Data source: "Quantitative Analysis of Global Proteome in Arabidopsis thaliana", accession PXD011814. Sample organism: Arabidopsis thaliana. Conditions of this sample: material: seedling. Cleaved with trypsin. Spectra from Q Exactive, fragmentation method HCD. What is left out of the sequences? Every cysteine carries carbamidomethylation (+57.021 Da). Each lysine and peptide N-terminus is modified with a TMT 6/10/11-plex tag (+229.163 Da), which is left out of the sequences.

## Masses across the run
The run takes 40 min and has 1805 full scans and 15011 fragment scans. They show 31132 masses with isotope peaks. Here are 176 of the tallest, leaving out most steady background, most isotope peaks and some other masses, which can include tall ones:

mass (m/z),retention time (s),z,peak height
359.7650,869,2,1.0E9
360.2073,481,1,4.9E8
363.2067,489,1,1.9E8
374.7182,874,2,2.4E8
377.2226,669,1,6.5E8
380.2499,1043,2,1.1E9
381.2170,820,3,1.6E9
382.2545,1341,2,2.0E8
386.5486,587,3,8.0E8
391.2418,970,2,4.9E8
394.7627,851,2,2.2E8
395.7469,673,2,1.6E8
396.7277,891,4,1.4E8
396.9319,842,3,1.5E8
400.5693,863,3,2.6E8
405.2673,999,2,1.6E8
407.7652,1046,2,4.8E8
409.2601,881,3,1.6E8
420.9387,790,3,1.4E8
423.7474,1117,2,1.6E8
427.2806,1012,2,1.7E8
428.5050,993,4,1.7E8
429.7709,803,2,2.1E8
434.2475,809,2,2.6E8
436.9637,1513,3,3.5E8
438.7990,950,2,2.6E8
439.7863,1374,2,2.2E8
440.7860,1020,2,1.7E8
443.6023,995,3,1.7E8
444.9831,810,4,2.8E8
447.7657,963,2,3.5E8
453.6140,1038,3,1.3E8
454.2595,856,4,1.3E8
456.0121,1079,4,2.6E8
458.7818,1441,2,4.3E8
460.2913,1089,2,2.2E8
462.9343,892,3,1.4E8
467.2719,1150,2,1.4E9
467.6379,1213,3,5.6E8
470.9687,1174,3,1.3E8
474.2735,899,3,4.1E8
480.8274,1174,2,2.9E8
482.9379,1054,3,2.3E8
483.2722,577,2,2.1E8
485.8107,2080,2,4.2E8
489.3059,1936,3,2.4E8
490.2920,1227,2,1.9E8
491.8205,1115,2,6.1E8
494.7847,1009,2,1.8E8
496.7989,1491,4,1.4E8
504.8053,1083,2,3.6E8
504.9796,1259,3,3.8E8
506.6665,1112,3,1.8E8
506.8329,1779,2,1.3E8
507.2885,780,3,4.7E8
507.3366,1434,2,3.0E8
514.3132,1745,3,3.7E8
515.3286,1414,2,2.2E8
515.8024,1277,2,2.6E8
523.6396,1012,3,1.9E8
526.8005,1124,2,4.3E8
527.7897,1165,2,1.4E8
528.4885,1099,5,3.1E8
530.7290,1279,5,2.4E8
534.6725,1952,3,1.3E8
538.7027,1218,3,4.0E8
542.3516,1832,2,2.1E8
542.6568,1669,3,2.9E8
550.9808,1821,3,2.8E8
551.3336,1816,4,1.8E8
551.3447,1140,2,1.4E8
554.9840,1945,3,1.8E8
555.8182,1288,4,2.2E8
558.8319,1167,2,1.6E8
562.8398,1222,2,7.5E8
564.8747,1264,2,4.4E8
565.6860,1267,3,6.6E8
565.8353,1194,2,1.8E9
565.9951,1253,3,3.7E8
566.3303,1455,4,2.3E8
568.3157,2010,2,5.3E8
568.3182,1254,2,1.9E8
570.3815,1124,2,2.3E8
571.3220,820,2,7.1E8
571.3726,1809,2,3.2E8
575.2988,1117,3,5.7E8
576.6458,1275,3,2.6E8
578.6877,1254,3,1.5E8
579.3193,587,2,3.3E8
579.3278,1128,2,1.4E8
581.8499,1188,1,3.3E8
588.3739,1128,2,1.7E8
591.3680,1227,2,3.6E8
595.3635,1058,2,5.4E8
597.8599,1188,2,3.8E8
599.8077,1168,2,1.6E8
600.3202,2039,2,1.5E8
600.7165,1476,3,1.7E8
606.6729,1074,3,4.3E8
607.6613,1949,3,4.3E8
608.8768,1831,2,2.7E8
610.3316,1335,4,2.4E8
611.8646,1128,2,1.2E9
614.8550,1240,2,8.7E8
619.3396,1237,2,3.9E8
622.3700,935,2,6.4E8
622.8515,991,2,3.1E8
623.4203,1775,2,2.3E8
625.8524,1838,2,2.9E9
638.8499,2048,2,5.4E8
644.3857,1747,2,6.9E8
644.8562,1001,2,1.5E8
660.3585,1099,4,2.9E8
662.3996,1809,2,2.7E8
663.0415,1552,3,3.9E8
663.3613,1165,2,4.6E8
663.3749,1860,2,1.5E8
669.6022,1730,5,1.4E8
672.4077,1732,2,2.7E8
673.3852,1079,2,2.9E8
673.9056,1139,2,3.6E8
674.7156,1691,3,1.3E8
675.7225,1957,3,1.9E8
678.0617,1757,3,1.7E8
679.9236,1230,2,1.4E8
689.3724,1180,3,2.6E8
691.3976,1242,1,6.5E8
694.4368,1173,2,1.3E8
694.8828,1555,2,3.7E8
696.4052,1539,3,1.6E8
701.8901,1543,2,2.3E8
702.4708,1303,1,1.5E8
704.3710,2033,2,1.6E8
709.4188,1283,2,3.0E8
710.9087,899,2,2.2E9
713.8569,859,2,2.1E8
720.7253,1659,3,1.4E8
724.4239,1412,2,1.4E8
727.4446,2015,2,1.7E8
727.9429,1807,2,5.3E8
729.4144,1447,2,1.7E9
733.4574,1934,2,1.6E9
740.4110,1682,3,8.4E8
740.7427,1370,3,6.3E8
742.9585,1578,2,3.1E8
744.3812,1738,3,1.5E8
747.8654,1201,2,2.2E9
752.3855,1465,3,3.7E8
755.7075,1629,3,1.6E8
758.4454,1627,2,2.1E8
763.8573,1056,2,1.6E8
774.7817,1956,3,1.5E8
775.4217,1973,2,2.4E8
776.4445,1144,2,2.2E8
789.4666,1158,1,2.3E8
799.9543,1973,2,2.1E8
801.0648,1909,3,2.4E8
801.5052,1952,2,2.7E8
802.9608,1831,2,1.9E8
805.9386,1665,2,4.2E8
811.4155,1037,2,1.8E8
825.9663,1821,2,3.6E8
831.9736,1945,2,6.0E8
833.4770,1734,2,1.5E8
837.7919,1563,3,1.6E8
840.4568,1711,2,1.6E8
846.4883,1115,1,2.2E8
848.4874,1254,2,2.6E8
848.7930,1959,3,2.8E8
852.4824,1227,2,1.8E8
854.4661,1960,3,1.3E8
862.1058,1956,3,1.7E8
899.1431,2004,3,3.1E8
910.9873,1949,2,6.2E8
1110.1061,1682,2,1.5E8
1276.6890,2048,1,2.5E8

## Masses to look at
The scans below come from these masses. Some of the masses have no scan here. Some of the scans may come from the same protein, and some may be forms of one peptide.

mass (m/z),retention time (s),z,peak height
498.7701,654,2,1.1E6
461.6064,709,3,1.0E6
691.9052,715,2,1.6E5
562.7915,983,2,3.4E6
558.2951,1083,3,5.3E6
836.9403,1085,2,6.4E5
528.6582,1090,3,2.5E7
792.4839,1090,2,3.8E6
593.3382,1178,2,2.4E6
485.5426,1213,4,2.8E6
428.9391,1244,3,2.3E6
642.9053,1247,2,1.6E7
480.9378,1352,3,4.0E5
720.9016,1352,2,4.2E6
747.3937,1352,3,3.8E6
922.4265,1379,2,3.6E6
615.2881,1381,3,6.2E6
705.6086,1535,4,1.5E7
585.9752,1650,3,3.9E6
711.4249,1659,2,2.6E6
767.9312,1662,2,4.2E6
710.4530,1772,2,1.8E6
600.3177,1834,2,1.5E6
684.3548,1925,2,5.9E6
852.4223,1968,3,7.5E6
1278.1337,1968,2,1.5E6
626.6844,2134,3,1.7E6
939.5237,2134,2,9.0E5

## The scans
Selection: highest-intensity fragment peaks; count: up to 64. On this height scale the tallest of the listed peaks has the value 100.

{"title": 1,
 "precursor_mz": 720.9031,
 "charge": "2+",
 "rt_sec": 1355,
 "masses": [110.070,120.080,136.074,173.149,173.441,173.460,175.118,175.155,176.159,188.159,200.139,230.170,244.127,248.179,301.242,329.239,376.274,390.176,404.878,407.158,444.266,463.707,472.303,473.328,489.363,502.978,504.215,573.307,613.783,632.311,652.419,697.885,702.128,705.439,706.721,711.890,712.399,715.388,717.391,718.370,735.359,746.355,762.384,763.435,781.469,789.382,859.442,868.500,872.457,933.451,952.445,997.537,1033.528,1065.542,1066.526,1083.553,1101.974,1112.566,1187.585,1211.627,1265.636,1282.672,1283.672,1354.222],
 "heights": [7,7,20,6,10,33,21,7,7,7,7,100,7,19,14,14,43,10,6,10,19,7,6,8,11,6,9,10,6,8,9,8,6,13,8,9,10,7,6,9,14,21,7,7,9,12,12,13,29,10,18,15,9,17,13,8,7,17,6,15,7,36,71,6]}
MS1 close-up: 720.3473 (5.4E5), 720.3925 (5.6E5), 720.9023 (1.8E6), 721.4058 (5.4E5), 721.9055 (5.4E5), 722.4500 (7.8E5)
Sequence: VDESEYLK, 99%
From: Chorismate mutase 3, chloroplastic (CM3, Q9C544)
Annotated peaks: 136.074 = immonium Y; 230.170 = intact tag; 301.242 = a1; 329.239 = b1; 376.274 = y1; 444.266 = b2; 489.363 = y2; 573.307 = b3; 652.419 = y3; 711.890 = precursor-H2O²⁺; 712.399 = precursor-NH3²⁺; 781.469 = y4; 789.382 = b5; 868.500 = y5; 952.445 = b6; 997.537 = y6; 1065.542 = b7; 1112.566 = y7

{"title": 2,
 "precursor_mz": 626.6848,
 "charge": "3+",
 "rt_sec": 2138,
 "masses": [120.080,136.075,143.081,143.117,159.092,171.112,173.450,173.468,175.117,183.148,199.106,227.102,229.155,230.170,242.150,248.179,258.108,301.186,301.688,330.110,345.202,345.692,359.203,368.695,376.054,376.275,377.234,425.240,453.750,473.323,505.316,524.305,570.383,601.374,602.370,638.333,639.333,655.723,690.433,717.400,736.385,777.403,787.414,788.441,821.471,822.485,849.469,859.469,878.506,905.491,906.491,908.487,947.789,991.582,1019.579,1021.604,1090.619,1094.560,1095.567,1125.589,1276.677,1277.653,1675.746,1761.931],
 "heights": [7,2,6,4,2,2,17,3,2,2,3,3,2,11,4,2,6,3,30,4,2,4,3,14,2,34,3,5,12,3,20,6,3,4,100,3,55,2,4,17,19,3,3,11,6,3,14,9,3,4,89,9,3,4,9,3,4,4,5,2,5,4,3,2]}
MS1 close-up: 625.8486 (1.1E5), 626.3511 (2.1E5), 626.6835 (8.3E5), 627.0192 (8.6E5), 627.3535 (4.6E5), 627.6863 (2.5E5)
Sequence: FFDPLGLAADPEK, 99%
From: Chlorophyll a-b binding protein CP29.1, chloroplastic (LHCB4.1, Q07473)
Annotated peaks: 120.080 = immonium F; 143.081 = AA internal; 143.117 = LG-CO internal; 171.112 = LG internal; 199.106 = PE-CO internal; 227.102 = PE internal; 230.170 = intact tag; 242.150 = GLA internal; 258.108 = AAD internal; 301.688 = y3²⁺; 359.203 = y4²⁺; 376.275 = y1; 377.234 = b1; 505.316 = y2; 524.305 = b2; 602.370 = y3; 639.333 = b3; 717.400 = y4; 736.385 = b4; 788.441 = y5; 821.471 = a5; 849.469 = b5; 859.469 = y6; 906.491 = b6; 991.582 = a7; 1019.579 = b7; 1090.619 = b8; 1276.677 = b10

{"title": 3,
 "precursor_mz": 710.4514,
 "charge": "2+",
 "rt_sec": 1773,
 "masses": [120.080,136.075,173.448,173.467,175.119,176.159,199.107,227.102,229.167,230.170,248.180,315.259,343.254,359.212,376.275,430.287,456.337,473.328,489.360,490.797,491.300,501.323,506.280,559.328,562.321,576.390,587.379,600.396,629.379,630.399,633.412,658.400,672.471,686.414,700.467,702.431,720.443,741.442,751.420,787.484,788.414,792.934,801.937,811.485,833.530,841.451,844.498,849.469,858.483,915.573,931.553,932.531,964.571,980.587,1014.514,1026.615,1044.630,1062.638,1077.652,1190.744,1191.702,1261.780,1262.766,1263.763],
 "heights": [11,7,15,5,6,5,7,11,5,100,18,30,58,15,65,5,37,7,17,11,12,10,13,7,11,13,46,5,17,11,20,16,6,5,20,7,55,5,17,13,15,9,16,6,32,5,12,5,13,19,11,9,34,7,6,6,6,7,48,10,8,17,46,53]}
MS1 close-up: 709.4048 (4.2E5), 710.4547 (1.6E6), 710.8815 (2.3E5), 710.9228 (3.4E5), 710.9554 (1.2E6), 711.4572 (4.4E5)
Sequence: IIMISGSIK, 99%
From: Protein BTR1 (BTR1, Q9LZ82)
Annotated peaks: 230.170 = intact tag; 315.259 = a1; 343.254 = b1; 376.275 = y1; 456.337 = b2; 489.360 = y2; 576.390 = y3; 587.379 = b3; 633.412 = y4; 672.471 = a4; 700.467 = b4; 702.431 = y5-H2O; 720.443 = y5; 833.530 = y6; 931.553 = b7; 964.571 = y7; 1026.615 = b8-H2O; 1044.630 = b8; 1077.652 = y8

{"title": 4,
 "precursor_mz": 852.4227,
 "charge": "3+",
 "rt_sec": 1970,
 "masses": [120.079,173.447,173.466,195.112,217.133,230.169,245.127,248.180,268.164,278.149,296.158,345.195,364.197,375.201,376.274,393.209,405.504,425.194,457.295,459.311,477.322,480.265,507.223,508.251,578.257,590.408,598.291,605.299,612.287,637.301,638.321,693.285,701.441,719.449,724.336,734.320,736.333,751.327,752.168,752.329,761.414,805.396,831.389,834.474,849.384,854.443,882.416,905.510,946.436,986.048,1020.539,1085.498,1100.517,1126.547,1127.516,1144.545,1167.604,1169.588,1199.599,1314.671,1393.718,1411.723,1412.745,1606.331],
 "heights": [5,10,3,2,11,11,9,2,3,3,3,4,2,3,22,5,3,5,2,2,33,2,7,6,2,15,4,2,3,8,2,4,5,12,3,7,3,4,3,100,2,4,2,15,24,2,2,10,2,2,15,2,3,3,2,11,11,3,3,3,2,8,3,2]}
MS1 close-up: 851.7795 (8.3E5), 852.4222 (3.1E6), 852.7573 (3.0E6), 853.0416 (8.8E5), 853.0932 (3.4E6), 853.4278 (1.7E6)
Sequence: DYEDPPPTPFFDADELTK, 99%
From: Aquaporin PIP2-2 (PIP2-2, P43287)
Annotated peaks: 120.079 = immonium F; 195.112 = PP internal; 217.133 = PF-CO internal; 230.169 = intact tag; 245.127 = PF internal; 278.149 = PPT-H2O internal; 296.158 = PPT internal; 345.195 = b1; 376.274 = y1; 393.209 = PPPT internal; 459.311 = y2-H2O; 477.322 = y2; 480.265 = a2; 507.223 = PFFD internal; 578.257 = PFFDA internal; 590.408 = y3; 637.301 = b3; 693.285 = PFFDAD internal; 701.441 = y4-H2O; 719.449 = y4; 724.336 = a4; 734.320 = b4-H2O; 752.329 = b4; 834.474 = y5; 849.384 = b5; 905.510 = y6; 946.436 = b6; 1020.539 = y7; 1144.545 = b8; 1167.604 = y8; 1314.671 = y9; 1393.718 = y10-H2O; 1411.723 = y10

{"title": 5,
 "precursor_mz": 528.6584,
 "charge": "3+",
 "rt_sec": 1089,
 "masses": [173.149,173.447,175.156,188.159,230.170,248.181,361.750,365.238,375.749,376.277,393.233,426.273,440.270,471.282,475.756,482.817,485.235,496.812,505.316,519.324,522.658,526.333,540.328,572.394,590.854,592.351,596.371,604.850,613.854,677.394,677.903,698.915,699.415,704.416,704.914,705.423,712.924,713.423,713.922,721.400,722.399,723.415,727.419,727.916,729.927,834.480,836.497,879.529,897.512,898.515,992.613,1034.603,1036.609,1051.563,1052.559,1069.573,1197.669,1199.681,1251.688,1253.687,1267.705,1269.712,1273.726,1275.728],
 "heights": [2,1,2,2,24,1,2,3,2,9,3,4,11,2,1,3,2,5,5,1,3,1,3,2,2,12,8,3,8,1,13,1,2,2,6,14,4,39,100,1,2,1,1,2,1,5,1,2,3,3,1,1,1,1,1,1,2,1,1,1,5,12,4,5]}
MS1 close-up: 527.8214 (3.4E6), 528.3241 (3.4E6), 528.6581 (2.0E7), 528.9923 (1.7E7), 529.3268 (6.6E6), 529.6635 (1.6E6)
Sequence: YKELSEK, 90%; else YEKISEK, 10%
From: Thioredoxin F2, chloroplastic (At5g16400, Q9XFH9) (or a close relative)
Annotated peaks, taking the likeliest candidate: 230.170 = intact tag; 365.238 = a1; 375.749 = b2²⁺; 376.277 = y1; 393.233 = b1; 440.270 = b3²⁺; 496.812 = b4²⁺; 505.316 = y2; 522.658 = precursor-H2O³⁺; 540.328 = b5²⁺; 592.351 = y3; 596.371 = y6²⁺; 604.850 = b6²⁺; 834.480 = y5; 879.529 = b3; 992.613 = b4

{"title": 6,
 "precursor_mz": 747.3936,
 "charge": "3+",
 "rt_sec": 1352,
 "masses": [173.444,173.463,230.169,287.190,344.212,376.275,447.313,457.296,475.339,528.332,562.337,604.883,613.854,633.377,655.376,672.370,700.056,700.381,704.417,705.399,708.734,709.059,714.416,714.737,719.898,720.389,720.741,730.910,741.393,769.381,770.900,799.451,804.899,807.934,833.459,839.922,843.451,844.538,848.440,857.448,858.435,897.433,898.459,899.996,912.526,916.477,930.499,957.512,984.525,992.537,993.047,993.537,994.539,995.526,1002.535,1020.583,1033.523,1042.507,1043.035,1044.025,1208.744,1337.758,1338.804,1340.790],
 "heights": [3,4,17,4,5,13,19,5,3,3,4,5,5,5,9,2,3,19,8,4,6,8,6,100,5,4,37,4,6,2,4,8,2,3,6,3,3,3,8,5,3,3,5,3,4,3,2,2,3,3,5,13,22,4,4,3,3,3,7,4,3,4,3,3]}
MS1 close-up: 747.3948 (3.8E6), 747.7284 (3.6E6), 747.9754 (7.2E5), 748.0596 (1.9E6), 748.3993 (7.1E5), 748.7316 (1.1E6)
Sequence: NLAGDVIGTRT(+79.97)EAADAK, 90%; else NLAGDVIGT(+79.97)RTEAADAK, 5%
From: Chlorophyll a-b binding protein CP29.1, chloroplastic (LHCB4.1, Q07473)
Annotated peaks, taking the likeliest candidate: 230.169 = intact tag; 344.212 = b1; 376.275 = y1; 447.313 = y2; 457.296 = b2; 528.332 = b3; 562.337 = y3; 613.854 = b10²⁺; 633.377 = y4; 655.376 = b11-H3PO4²⁺; 672.370 = y11-H3PO4²⁺; 700.381 = b5; 704.417 = y5; 714.737 = precursor-H3PO4³⁺; 719.898 = b12-H3PO4²⁺; 741.393 = precursor-H2O³⁺; 770.900 = y12²⁺; 799.451 = b6; 807.934 = y14-H3PO4²⁺; 833.459 = y6; 839.922 = b14²⁺; 843.451 = y15-H3PO4²⁺; 848.440 = b15-H3PO4²⁺; 897.433 = b15²⁺; 899.996 = y16-H3PO4²⁺; 912.526 = b7; 916.477 = y7-H3PO4

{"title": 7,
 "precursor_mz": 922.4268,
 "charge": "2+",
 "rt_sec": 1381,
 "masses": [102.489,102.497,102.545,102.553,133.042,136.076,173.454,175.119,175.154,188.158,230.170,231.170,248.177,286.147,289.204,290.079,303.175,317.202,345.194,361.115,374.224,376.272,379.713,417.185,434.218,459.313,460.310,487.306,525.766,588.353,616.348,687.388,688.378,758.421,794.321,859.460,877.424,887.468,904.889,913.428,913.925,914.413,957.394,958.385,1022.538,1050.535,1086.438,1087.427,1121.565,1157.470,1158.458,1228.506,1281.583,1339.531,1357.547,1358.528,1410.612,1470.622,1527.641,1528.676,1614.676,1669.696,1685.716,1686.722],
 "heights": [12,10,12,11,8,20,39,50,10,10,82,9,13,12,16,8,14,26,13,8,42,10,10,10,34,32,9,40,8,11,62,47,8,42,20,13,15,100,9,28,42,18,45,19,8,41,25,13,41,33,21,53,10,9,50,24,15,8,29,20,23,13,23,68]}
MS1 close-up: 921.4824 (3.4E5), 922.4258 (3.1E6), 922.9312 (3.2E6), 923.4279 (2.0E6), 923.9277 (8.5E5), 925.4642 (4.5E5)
Sequence: SGIEAAEYACEMQR, 99%
From: Glutamyl-tRNA(Gln) amidotransferase subunit B, chloroplastic/mitochondrial (GATB, Q9FV81)
Annotated peaks: 133.042 = immonium C(cam); 136.076 = immonium Y; 175.119 = y1; 230.170 = intact tag; 286.147 = y2-NH3; 289.204 = a1; 290.079 = CE internal; 303.175 = y2; 317.202 = b1; 361.115 = ACE internal; 374.224 = b2; 417.185 = y3-NH3; 434.218 = y3; 459.313 = a3; 487.306 = b3; 588.353 = a4; 616.348 = b4; 687.388 = b5; 758.421 = b6; 794.321 = y6; 887.468 = b7; 913.428 = precursor-H2O²⁺; 913.925 = precursor-NH3²⁺; 957.394 = y7; 1022.538 = a8; 1050.535 = b8; 1086.438 = y8; 1121.565 = b9; 1157.470 = y9; 1228.506 = y10; 1281.583 = b10; 1339.531 = y11-H2O; 1357.547 = y11; 1470.622 = y12; 1527.641 = y13

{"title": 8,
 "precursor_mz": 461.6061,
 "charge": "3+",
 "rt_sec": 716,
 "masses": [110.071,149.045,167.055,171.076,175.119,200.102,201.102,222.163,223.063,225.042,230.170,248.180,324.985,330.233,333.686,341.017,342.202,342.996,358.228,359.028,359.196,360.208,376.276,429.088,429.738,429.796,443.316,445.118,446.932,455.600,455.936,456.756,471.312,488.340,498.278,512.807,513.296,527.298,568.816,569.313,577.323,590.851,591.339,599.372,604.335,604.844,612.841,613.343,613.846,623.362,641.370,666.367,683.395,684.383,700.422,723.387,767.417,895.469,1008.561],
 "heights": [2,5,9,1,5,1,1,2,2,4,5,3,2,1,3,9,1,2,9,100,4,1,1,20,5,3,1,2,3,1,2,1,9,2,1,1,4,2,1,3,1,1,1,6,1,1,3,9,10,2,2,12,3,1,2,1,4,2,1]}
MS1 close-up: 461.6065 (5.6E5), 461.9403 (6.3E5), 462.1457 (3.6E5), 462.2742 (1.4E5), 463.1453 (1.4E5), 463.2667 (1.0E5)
Sequence: QIQTPARPSR, 99%
From: Serine/threonine protein phosphatase 2A 55 kDa regulatory subunit B beta isoform (PP2AB2, Q39247)
Annotated peaks: 175.119 = y1; 230.170 = intact tag; 330.233 = a1; 333.686 = y6-NH3²⁺; 342.202 = y6²⁺; 358.228 = b1; 443.316 = a2; 455.600 = precursor-H2O³⁺; 455.936 = precursor-NH3³⁺; 456.756 = y8²⁺; 471.312 = b2; 498.278 = y4-NH3; 512.807 = b7²⁺; 513.296 = y9²⁺; 569.313 = y5-NH3; 599.372 = b3; 604.844 = b9²⁺; 666.367 = y6-NH3; 683.395 = y6; 700.422 = b4; 767.417 = y7-NH3; 895.469 = y8-NH3; 1008.561 = y9-NH3

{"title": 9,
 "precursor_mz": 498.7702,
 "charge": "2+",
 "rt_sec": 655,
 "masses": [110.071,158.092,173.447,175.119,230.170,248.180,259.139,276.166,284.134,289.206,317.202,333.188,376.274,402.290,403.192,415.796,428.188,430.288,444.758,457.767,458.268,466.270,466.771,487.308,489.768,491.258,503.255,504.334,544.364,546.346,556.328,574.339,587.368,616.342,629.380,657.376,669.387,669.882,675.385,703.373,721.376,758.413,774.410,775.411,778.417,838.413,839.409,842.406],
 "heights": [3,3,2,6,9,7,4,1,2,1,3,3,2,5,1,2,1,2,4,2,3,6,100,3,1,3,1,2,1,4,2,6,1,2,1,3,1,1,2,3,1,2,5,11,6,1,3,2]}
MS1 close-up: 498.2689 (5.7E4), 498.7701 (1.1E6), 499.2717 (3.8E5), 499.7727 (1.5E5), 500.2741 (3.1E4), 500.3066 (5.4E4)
Sequence: SIGSM(+15.99)TR, 99%
From: Serine/threonine protein phosphatase 2A 55 kDa regulatory subunit B beta isoform (PP2AB2, Q39247)
Annotated peaks: 158.092 = y1-NH3; 175.119 = y1; 230.170 = intact tag; 259.139 = y2-NH3; 276.166 = y2; 284.134 = y5²⁺; 289.206 = a1; 317.202 = b1; 402.290 = a2; 430.288 = b2; 466.771 = precursor-CH4SO²⁺; 487.308 = b3; 489.768 = precursor-H2O²⁺; 503.255 = y5-CH4SO; 546.346 = a4; 556.328 = b4-H2O; 574.339 = b4; 616.342 = y6-CH4SO; 657.376 = b5-CH4SO; 703.373 = b5-H2O; 721.376 = b5

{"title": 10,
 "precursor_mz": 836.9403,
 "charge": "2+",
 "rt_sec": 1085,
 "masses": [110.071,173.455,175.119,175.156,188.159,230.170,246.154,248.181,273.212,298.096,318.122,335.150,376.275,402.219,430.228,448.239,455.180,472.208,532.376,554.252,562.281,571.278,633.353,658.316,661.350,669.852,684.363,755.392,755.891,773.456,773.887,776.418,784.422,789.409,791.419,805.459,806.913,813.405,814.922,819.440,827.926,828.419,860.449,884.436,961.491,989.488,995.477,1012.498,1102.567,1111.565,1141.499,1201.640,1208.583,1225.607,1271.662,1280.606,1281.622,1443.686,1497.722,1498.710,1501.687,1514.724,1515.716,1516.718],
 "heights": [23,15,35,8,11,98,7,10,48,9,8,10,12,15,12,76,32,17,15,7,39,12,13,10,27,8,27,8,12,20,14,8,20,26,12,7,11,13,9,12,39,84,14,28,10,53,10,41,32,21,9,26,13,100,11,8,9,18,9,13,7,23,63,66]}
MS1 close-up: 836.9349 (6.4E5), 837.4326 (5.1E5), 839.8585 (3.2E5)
Sequence: GDFMSGTTDRK, 90%
From: Protein BTR1 (BTR1, Q9LZ82)
Annotated peaks: 230.170 = intact tag; 376.275 = y1; 402.219 = b2; 532.376 = y2; 827.926 = precursor-H2O²⁺; 828.419 = precursor-NH3²⁺; 1141.499 = b9; 1271.662 = y9

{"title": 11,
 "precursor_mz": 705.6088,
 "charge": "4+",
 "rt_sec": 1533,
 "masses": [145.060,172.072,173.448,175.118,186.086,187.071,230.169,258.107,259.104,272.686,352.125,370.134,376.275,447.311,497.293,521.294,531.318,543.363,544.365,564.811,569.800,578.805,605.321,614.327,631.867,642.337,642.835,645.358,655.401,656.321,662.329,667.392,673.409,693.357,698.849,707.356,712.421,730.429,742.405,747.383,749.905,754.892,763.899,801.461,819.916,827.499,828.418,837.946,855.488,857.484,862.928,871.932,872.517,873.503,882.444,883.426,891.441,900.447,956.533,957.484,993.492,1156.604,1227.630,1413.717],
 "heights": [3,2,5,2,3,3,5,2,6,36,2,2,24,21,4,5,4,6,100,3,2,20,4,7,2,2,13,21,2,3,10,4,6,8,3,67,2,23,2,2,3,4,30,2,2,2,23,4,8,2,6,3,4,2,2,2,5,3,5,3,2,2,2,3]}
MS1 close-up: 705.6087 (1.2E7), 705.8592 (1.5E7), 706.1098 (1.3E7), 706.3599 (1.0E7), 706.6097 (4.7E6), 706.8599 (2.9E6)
Sequence: unknown

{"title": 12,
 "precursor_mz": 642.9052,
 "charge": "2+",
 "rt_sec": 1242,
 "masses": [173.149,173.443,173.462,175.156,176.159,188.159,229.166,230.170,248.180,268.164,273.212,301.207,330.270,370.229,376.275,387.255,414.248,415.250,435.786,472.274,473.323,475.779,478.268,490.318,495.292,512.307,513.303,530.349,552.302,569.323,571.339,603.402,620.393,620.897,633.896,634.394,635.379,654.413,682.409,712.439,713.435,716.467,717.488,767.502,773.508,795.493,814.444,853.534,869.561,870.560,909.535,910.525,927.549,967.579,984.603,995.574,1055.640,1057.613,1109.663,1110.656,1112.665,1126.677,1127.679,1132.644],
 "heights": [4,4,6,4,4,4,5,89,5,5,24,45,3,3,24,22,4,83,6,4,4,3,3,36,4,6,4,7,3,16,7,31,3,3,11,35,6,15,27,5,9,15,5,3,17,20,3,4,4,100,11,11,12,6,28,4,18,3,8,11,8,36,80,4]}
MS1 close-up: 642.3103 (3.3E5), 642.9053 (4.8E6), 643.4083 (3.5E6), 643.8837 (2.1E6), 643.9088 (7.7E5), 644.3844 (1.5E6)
Sequence: ANPGLLNK, 99%
From: Glutamyl-tRNA(Gln) amidotransferase subunit B, chloroplastic/mitochondrial (GATB, Q9FV81)
Annotated peaks: 230.170 = intact tag; 268.164 = PGL internal; 273.212 = a1; 301.207 = b1; 376.275 = y1; 387.255 = y5²⁺; 415.250 = b2; 435.786 = y6²⁺; 490.318 = y2; 495.292 = PGLLN internal; 512.307 = b3; 552.302 = b4-NH3; 569.323 = b4; 603.402 = y3; 633.896 = precursor-H2O²⁺; 634.394 = precursor-NH3²⁺; 654.413 = a5; 682.409 = b5; 767.502 = a6; 773.508 = y5; 795.493 = b6; 853.534 = y6-NH3; 870.560 = y6; 909.535 = b7; 967.579 = y7-NH3; 984.603 = y7

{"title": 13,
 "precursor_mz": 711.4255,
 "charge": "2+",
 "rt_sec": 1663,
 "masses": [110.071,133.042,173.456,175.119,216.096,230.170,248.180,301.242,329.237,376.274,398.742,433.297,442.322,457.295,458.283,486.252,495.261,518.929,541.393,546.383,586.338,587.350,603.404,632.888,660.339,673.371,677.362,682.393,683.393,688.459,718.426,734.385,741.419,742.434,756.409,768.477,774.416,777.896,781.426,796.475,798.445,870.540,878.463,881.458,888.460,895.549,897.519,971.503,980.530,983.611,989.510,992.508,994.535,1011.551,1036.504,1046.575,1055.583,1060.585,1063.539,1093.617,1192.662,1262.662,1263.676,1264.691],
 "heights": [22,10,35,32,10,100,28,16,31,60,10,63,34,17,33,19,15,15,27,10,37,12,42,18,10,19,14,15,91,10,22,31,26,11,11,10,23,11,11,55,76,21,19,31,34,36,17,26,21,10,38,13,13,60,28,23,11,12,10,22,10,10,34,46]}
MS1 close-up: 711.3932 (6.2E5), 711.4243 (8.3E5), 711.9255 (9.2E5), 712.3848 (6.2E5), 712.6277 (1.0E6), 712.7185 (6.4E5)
Sequence: VLVFGGEDK, 99%
From: At5g04420 (T32M21_20, Q9LZ83)
Annotated peaks: 230.170 = intact tag; 301.242 = a1; 329.237 = b1; 376.274 = y1; 442.322 = b2; 541.393 = b3; 660.339 = y4-NH3; 677.362 = y4; 688.459 = b4; 734.385 = y5; 881.458 = y6; 980.530 = y7; 1046.575 = b8; 1093.617 = y8

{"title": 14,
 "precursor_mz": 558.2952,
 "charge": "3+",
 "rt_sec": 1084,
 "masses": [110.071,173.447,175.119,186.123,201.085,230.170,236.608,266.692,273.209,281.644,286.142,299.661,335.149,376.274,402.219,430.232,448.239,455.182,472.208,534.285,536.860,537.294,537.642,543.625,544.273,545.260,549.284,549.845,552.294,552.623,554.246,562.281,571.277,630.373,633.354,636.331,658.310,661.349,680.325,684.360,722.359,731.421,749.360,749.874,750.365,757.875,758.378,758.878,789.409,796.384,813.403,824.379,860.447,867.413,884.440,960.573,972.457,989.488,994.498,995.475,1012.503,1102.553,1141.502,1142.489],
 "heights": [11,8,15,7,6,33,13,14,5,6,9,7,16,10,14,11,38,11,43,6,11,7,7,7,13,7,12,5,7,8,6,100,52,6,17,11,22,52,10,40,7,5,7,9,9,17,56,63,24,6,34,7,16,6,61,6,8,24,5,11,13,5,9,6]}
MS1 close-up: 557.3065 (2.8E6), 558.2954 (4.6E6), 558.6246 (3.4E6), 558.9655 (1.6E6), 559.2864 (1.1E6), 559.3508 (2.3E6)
The same neutral mass as scan 10, in a different charge state and at about the same time. Recurring here: scan 10's b2, b9 and y1.
Sequence: GDFMSGTTDRK, 90%
From: Protein BTR1 (BTR1, Q9LZ82)
Annotated peaks: 230.170 = intact tag; 266.692 = y2²⁺; 376.274 = y1; 402.219 = b2; 549.284 = b3; 552.294 = precursor-H2O³⁺; 552.623 = precursor-NH3³⁺; 630.373 = y3-NH3; 636.331 = y9²⁺; 680.325 = b4; 731.421 = y4-NH3; 796.384 = a6; 824.379 = b6; 1141.502 = b9

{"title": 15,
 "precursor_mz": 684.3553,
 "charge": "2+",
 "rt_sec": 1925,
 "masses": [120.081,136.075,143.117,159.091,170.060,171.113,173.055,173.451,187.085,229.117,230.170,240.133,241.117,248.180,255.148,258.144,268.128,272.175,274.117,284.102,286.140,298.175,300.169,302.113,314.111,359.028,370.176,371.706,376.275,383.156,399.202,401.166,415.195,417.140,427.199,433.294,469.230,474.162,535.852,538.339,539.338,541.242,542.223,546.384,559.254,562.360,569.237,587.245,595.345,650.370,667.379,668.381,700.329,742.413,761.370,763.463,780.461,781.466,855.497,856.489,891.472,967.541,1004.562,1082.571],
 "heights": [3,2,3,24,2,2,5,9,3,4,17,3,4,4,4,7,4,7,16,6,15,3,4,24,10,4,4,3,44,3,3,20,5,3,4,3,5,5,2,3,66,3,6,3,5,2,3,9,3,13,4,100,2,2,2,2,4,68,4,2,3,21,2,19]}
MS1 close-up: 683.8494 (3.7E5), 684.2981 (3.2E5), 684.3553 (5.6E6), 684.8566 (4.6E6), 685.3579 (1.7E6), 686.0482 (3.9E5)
Sequence: no confident match

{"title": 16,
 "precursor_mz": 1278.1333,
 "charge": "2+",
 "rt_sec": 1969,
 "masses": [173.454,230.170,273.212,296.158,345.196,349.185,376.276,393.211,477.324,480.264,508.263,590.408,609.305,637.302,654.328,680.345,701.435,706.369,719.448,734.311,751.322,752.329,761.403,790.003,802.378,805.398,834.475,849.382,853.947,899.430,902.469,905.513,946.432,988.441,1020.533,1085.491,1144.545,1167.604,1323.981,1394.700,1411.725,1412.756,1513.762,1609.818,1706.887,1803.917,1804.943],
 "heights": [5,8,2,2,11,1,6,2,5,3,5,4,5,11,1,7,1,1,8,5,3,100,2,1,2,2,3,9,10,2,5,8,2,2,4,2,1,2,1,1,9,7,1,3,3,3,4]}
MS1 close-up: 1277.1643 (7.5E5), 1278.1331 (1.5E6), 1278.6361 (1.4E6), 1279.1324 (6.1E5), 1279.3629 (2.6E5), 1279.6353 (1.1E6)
The same neutral mass as scan 4, at another charge and at about the same time. Recurring here: scan 4's y2, y3, y4, y5, y6, y7, y8 and y10.
Sequence: DYEDPPPTPFFDADELTK, 99%
From: Aquaporin PIP2-2 (PIP2-2, P43287)
Annotated peaks: 230.170 = intact tag; 296.158 = PPT internal; 345.196 = b1; 376.276 = y1; 393.211 = PPPT internal; 477.324 = y2; 480.264 = a2; 508.263 = b2; 590.408 = y3; 609.305 = a3; 637.302 = b3; 701.435 = y4-H2O; 706.369 = y10²⁺; 719.448 = y4; 734.311 = b4-H2O; 752.329 = b4; 834.475 = y5; 849.382 = b5; 853.947 = y13²⁺; 902.469 = y14²⁺; 905.513 = y6; 946.432 = b6; 1020.533 = y7; 1144.545 = b8; 1167.604 = y8; 1394.700 = y10-NH3; 1411.725 = y10; 1609.818 = y12; 1706.887 = y13; 1803.917 = y14

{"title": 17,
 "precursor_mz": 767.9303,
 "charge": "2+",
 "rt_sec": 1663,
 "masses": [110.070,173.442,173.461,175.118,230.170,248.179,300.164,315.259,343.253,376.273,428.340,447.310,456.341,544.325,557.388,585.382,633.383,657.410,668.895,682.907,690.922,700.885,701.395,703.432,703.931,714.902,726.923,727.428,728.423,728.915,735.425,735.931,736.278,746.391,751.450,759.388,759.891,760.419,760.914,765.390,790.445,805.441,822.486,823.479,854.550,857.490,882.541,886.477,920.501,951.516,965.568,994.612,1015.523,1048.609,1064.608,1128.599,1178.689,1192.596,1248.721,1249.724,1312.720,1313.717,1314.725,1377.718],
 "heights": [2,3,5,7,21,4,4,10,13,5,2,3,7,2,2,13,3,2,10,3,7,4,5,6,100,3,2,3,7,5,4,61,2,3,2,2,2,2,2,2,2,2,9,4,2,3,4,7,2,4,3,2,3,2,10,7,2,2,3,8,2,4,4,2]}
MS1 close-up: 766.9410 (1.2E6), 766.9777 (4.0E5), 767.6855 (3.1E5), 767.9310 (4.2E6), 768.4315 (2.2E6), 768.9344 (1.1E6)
Sequence: no reliable match

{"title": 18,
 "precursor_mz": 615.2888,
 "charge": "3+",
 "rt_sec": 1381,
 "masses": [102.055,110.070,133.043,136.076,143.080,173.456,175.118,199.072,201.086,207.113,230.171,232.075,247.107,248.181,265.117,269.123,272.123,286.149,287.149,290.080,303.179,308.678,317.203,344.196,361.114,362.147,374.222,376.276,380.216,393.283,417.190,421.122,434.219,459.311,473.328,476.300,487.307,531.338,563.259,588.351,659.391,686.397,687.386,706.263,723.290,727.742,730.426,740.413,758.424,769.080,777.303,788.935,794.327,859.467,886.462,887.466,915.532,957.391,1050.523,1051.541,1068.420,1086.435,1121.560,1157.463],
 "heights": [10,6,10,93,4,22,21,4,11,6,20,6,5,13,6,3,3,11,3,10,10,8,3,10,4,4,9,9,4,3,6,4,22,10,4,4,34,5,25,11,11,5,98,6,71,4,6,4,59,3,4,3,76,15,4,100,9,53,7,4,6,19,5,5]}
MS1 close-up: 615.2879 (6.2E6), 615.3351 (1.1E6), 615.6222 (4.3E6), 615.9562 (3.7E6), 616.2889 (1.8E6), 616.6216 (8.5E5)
The same neutral mass as scan 7, in a different charge state and at about the same time. The peaks in common include scan 7's b9, y1, y2, y3, y6, y7, y8 and y9.
Sequence: SGIEAAEYACEMQR, 99%
From: Glutamyl-tRNA(Gln) amidotransferase subunit B, chloroplastic/mitochondrial (GATB, Q9FV81)
Annotated peaks: 102.055 = immonium E; 133.043 = immonium C(cam); 136.076 = immonium Y; 143.080 = AA internal; 175.118 = y1; 201.086 = EA internal; 230.171 = intact tag; 232.075 = AC internal; 272.123 = EAA internal; 286.149 = y2-NH3; 290.080 = CE internal; 303.179 = y2; 317.203 = b1; 361.114 = ACE internal; 362.147 = y5²⁺; 374.222 = b2; 417.190 = y3-NH3; 421.122 = CEM internal; 434.219 = y3; 459.311 = a3; 487.307 = b3; 563.259 = y4; 659.391 = a5; 687.386 = b5; 706.263 = y5-NH3; 723.290 = y5; 730.426 = a6; 740.413 = b6-H2O; 758.424 = b6; 777.303 = y6-NH3; 794.327 = y6; 859.467 = a7; 887.466 = b7; 957.391 = y7; 1050.523 = b8; 1068.420 = y8-H2O; 1086.435 = y8; 1121.560 = b9; 1157.463 = y9

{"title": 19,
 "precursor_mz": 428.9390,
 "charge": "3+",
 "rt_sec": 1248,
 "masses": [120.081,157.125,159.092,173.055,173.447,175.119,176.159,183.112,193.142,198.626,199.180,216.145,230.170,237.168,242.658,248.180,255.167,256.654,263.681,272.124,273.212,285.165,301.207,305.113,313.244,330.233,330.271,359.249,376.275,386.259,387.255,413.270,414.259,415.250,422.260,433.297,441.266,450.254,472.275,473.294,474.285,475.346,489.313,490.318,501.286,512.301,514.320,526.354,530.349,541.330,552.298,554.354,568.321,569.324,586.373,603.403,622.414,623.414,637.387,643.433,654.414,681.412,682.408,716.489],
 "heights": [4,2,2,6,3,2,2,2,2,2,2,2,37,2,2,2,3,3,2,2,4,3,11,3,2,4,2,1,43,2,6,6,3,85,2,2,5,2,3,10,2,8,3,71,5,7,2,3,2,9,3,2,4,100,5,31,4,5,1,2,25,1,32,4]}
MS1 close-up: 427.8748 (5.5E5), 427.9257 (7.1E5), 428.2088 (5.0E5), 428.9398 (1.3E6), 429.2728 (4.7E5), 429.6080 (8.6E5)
Same neutral mass as scan 12, in a different charge state and at about the same time. The peaks in common include that scan's b2, b3, b4, b5, y1, y2, y3 and y5²⁺.
Sequence: ANPGLLNK, 99%
From: Glutamyl-tRNA(Gln) amidotransferase subunit B, chloroplastic/mitochondrial (GATB, Q9FV81)
Annotated peaks: 230.170 = intact tag; 273.212 = a1; 301.207 = b1; 359.249 = y1-NH3; 376.275 = y1; 387.255 = y5²⁺; 415.250 = b2; 473.294 = y2-NH3; 490.318 = y2; 512.301 = b3; 541.330 = a4; 552.298 = b4-NH3; 569.324 = b4; 586.373 = y3-NH3; 603.403 = y3; 654.414 = a5; 682.408 = b5; 716.489 = y4

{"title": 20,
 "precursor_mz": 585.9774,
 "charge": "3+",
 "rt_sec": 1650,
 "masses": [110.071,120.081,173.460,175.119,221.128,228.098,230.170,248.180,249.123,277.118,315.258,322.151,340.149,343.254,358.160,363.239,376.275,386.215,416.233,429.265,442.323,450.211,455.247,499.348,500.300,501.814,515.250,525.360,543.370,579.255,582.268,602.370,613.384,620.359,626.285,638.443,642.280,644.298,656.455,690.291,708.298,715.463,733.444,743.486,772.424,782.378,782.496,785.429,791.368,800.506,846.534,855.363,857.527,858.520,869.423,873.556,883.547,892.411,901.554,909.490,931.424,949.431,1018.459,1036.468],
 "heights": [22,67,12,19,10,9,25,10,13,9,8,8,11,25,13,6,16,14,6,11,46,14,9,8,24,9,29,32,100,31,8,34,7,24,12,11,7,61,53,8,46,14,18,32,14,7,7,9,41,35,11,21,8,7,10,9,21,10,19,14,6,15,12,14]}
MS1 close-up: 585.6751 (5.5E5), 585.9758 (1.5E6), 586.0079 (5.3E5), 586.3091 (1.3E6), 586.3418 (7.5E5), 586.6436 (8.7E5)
Sequence: LVTLSGTFEEQM(+15.99)R, 99%
From: Protein BTR1 (BTR1, Q9LZ82)
Annotated peaks: 120.081 = immonium F; 175.119 = y1; 221.128 = TF-CO internal; 230.170 = intact tag; 249.123 = TF internal; 277.118 = FE internal; 315.258 = a1; 322.151 = y2; 343.254 = b1; 386.215 = y3-CH4SO; 442.323 = b2; 450.211 = y3; 525.360 = b3-H2O; 543.370 = b3; 579.255 = y4; 638.443 = b4-H2O; 644.298 = y5-CH4SO; 656.455 = b4; 690.291 = y5-H2O; 708.298 = y5; 743.486 = b5; 782.496 = b6-H2O; 791.368 = y6-CH4SO; 800.506 = b6; 855.363 = y6; 873.556 = a7; 883.547 = b7-H2O; 892.411 = y7-CH4SO; 901.554 = b7; 949.431 = y8-CH4SO; 1036.468 = y9-CH4SO

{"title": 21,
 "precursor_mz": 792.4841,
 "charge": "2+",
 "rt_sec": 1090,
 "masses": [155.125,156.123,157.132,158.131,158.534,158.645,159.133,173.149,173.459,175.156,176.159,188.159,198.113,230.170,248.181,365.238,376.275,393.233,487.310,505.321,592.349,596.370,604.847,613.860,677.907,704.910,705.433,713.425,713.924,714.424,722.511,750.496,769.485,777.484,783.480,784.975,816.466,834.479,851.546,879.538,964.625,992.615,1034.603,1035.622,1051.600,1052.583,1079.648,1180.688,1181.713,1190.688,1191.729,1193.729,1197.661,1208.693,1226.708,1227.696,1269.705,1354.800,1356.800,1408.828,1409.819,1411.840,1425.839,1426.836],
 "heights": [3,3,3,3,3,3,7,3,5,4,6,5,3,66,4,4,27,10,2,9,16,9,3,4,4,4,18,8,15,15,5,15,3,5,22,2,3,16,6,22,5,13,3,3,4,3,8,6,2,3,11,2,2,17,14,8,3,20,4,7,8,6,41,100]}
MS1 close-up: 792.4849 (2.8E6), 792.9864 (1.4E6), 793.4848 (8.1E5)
The same neutral mass as scan 5, in a different charge state and at about the same time. Shared peaks include that scan's b3, b4, b6²⁺, y1, y2, y3, y5 and y6²⁺.
Sequence: YKELSEK, 98%
From: Thioredoxin F2, chloroplastic (At5g16400, Q9XFH9) (or a close relative)
Annotated peaks: 230.170 = intact tag; 365.238 = a1; 376.275 = y1; 393.233 = b1; 487.310 = y2-H2O; 505.321 = y2; 592.349 = y3; 596.370 = y6²⁺; 604.847 = b6²⁺; 705.433 = y4; 750.496 = b2; 783.480 = precursor-H2O²⁺; 816.466 = y5-H2O; 834.479 = y5; 851.546 = a3; 879.538 = b3; 964.625 = a4; 992.615 = b4; 1079.648 = b5; 1180.688 = a6; 1190.688 = b6-H2O; 1191.729 = y6; 1208.693 = b6

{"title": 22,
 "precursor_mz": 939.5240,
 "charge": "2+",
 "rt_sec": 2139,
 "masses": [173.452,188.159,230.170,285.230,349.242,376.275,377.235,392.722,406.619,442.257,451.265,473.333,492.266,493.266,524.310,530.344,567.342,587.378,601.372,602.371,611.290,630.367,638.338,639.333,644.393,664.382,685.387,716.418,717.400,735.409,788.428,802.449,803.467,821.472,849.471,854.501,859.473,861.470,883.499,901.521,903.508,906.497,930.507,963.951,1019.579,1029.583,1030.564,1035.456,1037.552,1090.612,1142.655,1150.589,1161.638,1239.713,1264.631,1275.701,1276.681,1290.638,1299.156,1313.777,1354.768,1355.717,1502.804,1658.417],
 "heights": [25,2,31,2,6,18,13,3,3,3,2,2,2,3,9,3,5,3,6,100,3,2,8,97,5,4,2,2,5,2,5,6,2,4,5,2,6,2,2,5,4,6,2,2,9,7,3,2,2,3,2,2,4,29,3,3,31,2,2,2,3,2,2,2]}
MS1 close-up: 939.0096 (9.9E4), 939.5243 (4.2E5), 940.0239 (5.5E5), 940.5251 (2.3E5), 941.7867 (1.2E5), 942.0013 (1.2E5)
The same neutral mass as scan 2, at another charge and at about the same time. Shared peaks include scan 2's b7, b8, b10, y1, y3, y4, y5 and y6.
Sequence: FFDPLGLAADPEK, 99%
From: Chlorophyll a-b binding protein CP29.1, chloroplastic (LHCB4.1, Q07473)
Annotated peaks: 230.170 = intact tag; 349.242 = a1; 376.275 = y1; 377.235 = b1; 524.310 = b2; 602.371 = y3; 639.333 = b3; 717.400 = y4; 788.428 = y5; 821.472 = a5; 849.471 = b5; 859.473 = y6; 906.497 = b6; 930.507 = precursor-H2O²⁺; 1019.579 = b7; 1029.583 = y8; 1090.612 = b8; 1142.655 = y9; 1161.638 = b9; 1239.713 = y10; 1276.681 = b10; 1355.717 = b11-H2O

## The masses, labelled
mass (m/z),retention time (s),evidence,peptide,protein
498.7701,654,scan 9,SIGSM(+15.99)TR,PP2AB2
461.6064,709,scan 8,QIQTPARPSR,PP2AB2
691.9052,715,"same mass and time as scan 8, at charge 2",QIQTPARPSR,PP2AB2
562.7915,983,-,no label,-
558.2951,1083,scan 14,GDFMSGTTDRK,BTR1
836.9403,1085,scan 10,GDFMSGTTDRK,BTR1
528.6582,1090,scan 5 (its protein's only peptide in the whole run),YKELSEK,At5g16400 (or a close relative) (rests on one peptide)
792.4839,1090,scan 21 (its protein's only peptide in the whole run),YKELSEK,At5g16400 (or a close relative) (rests on one peptide)
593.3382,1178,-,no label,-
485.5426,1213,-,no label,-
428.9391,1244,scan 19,ANPGLLNK,GATB
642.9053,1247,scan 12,ANPGLLNK,GATB
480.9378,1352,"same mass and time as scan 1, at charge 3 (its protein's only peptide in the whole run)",VDESEYLK,CM3 (rests on one peptide)
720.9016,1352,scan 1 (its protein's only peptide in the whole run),VDESEYLK,CM3 (rests on one peptide)
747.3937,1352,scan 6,NLAGDVIGTRT(+79.97)EAADAK (site uncertain),LHCB4.1
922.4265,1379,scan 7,SGIEAAEYACEMQR,GATB
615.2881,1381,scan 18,SGIEAAEYACEMQR,GATB
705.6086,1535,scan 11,no label,-
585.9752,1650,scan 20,LVTLSGTFEEQM(+15.99)R,BTR1
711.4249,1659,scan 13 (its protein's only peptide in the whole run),VLVFGGEDK,At5g04420 (Q9LZ83) (rests on one peptide)
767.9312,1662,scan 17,no label,-
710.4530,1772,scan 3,IIMISGSIK,BTR1
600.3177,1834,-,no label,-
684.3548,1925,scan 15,no label,-
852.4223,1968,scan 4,DYEDPPPTPFFDADELTK,PIP2-2
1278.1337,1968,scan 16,DYEDPPPTPFFDADELTK,PIP2-2
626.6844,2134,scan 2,FFDPLGLAADPEK,LHCB4.1
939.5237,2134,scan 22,FFDPLGLAADPEK,LHCB4.1

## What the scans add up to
- Scans 2, 6 and 22: 2 peptides of Chlorophyll a-b binding protein CP29.1, chloroplastic (LHCB4.1, Q07473). These scans cover residues 104-120 and 222-234 of its 290 residues.
- Scans 3, 10, 14 and 20: 3 peptides of Protein BTR1 (BTR1, Q9LZ82). These scans cover residues 84-92, 170-182 and 273-283 of its 313 residues.
- Scans 7, 12, 18 and 19: 2 peptides of Glutamyl-tRNA(Gln) amidotransferase subunit B, chloroplastic/mitochondrial (GATB, Q9FV81). These scans cover residues 232-245 and 533-540 of its 550 residues.
- Scans 8 and 9: 2 peptides of Serine/threonine protein phosphatase 2A 55 kDa regulatory subunit B beta isoform (PP2AB2, Q39247). These scans cover residues 436-452 of its 501 residues.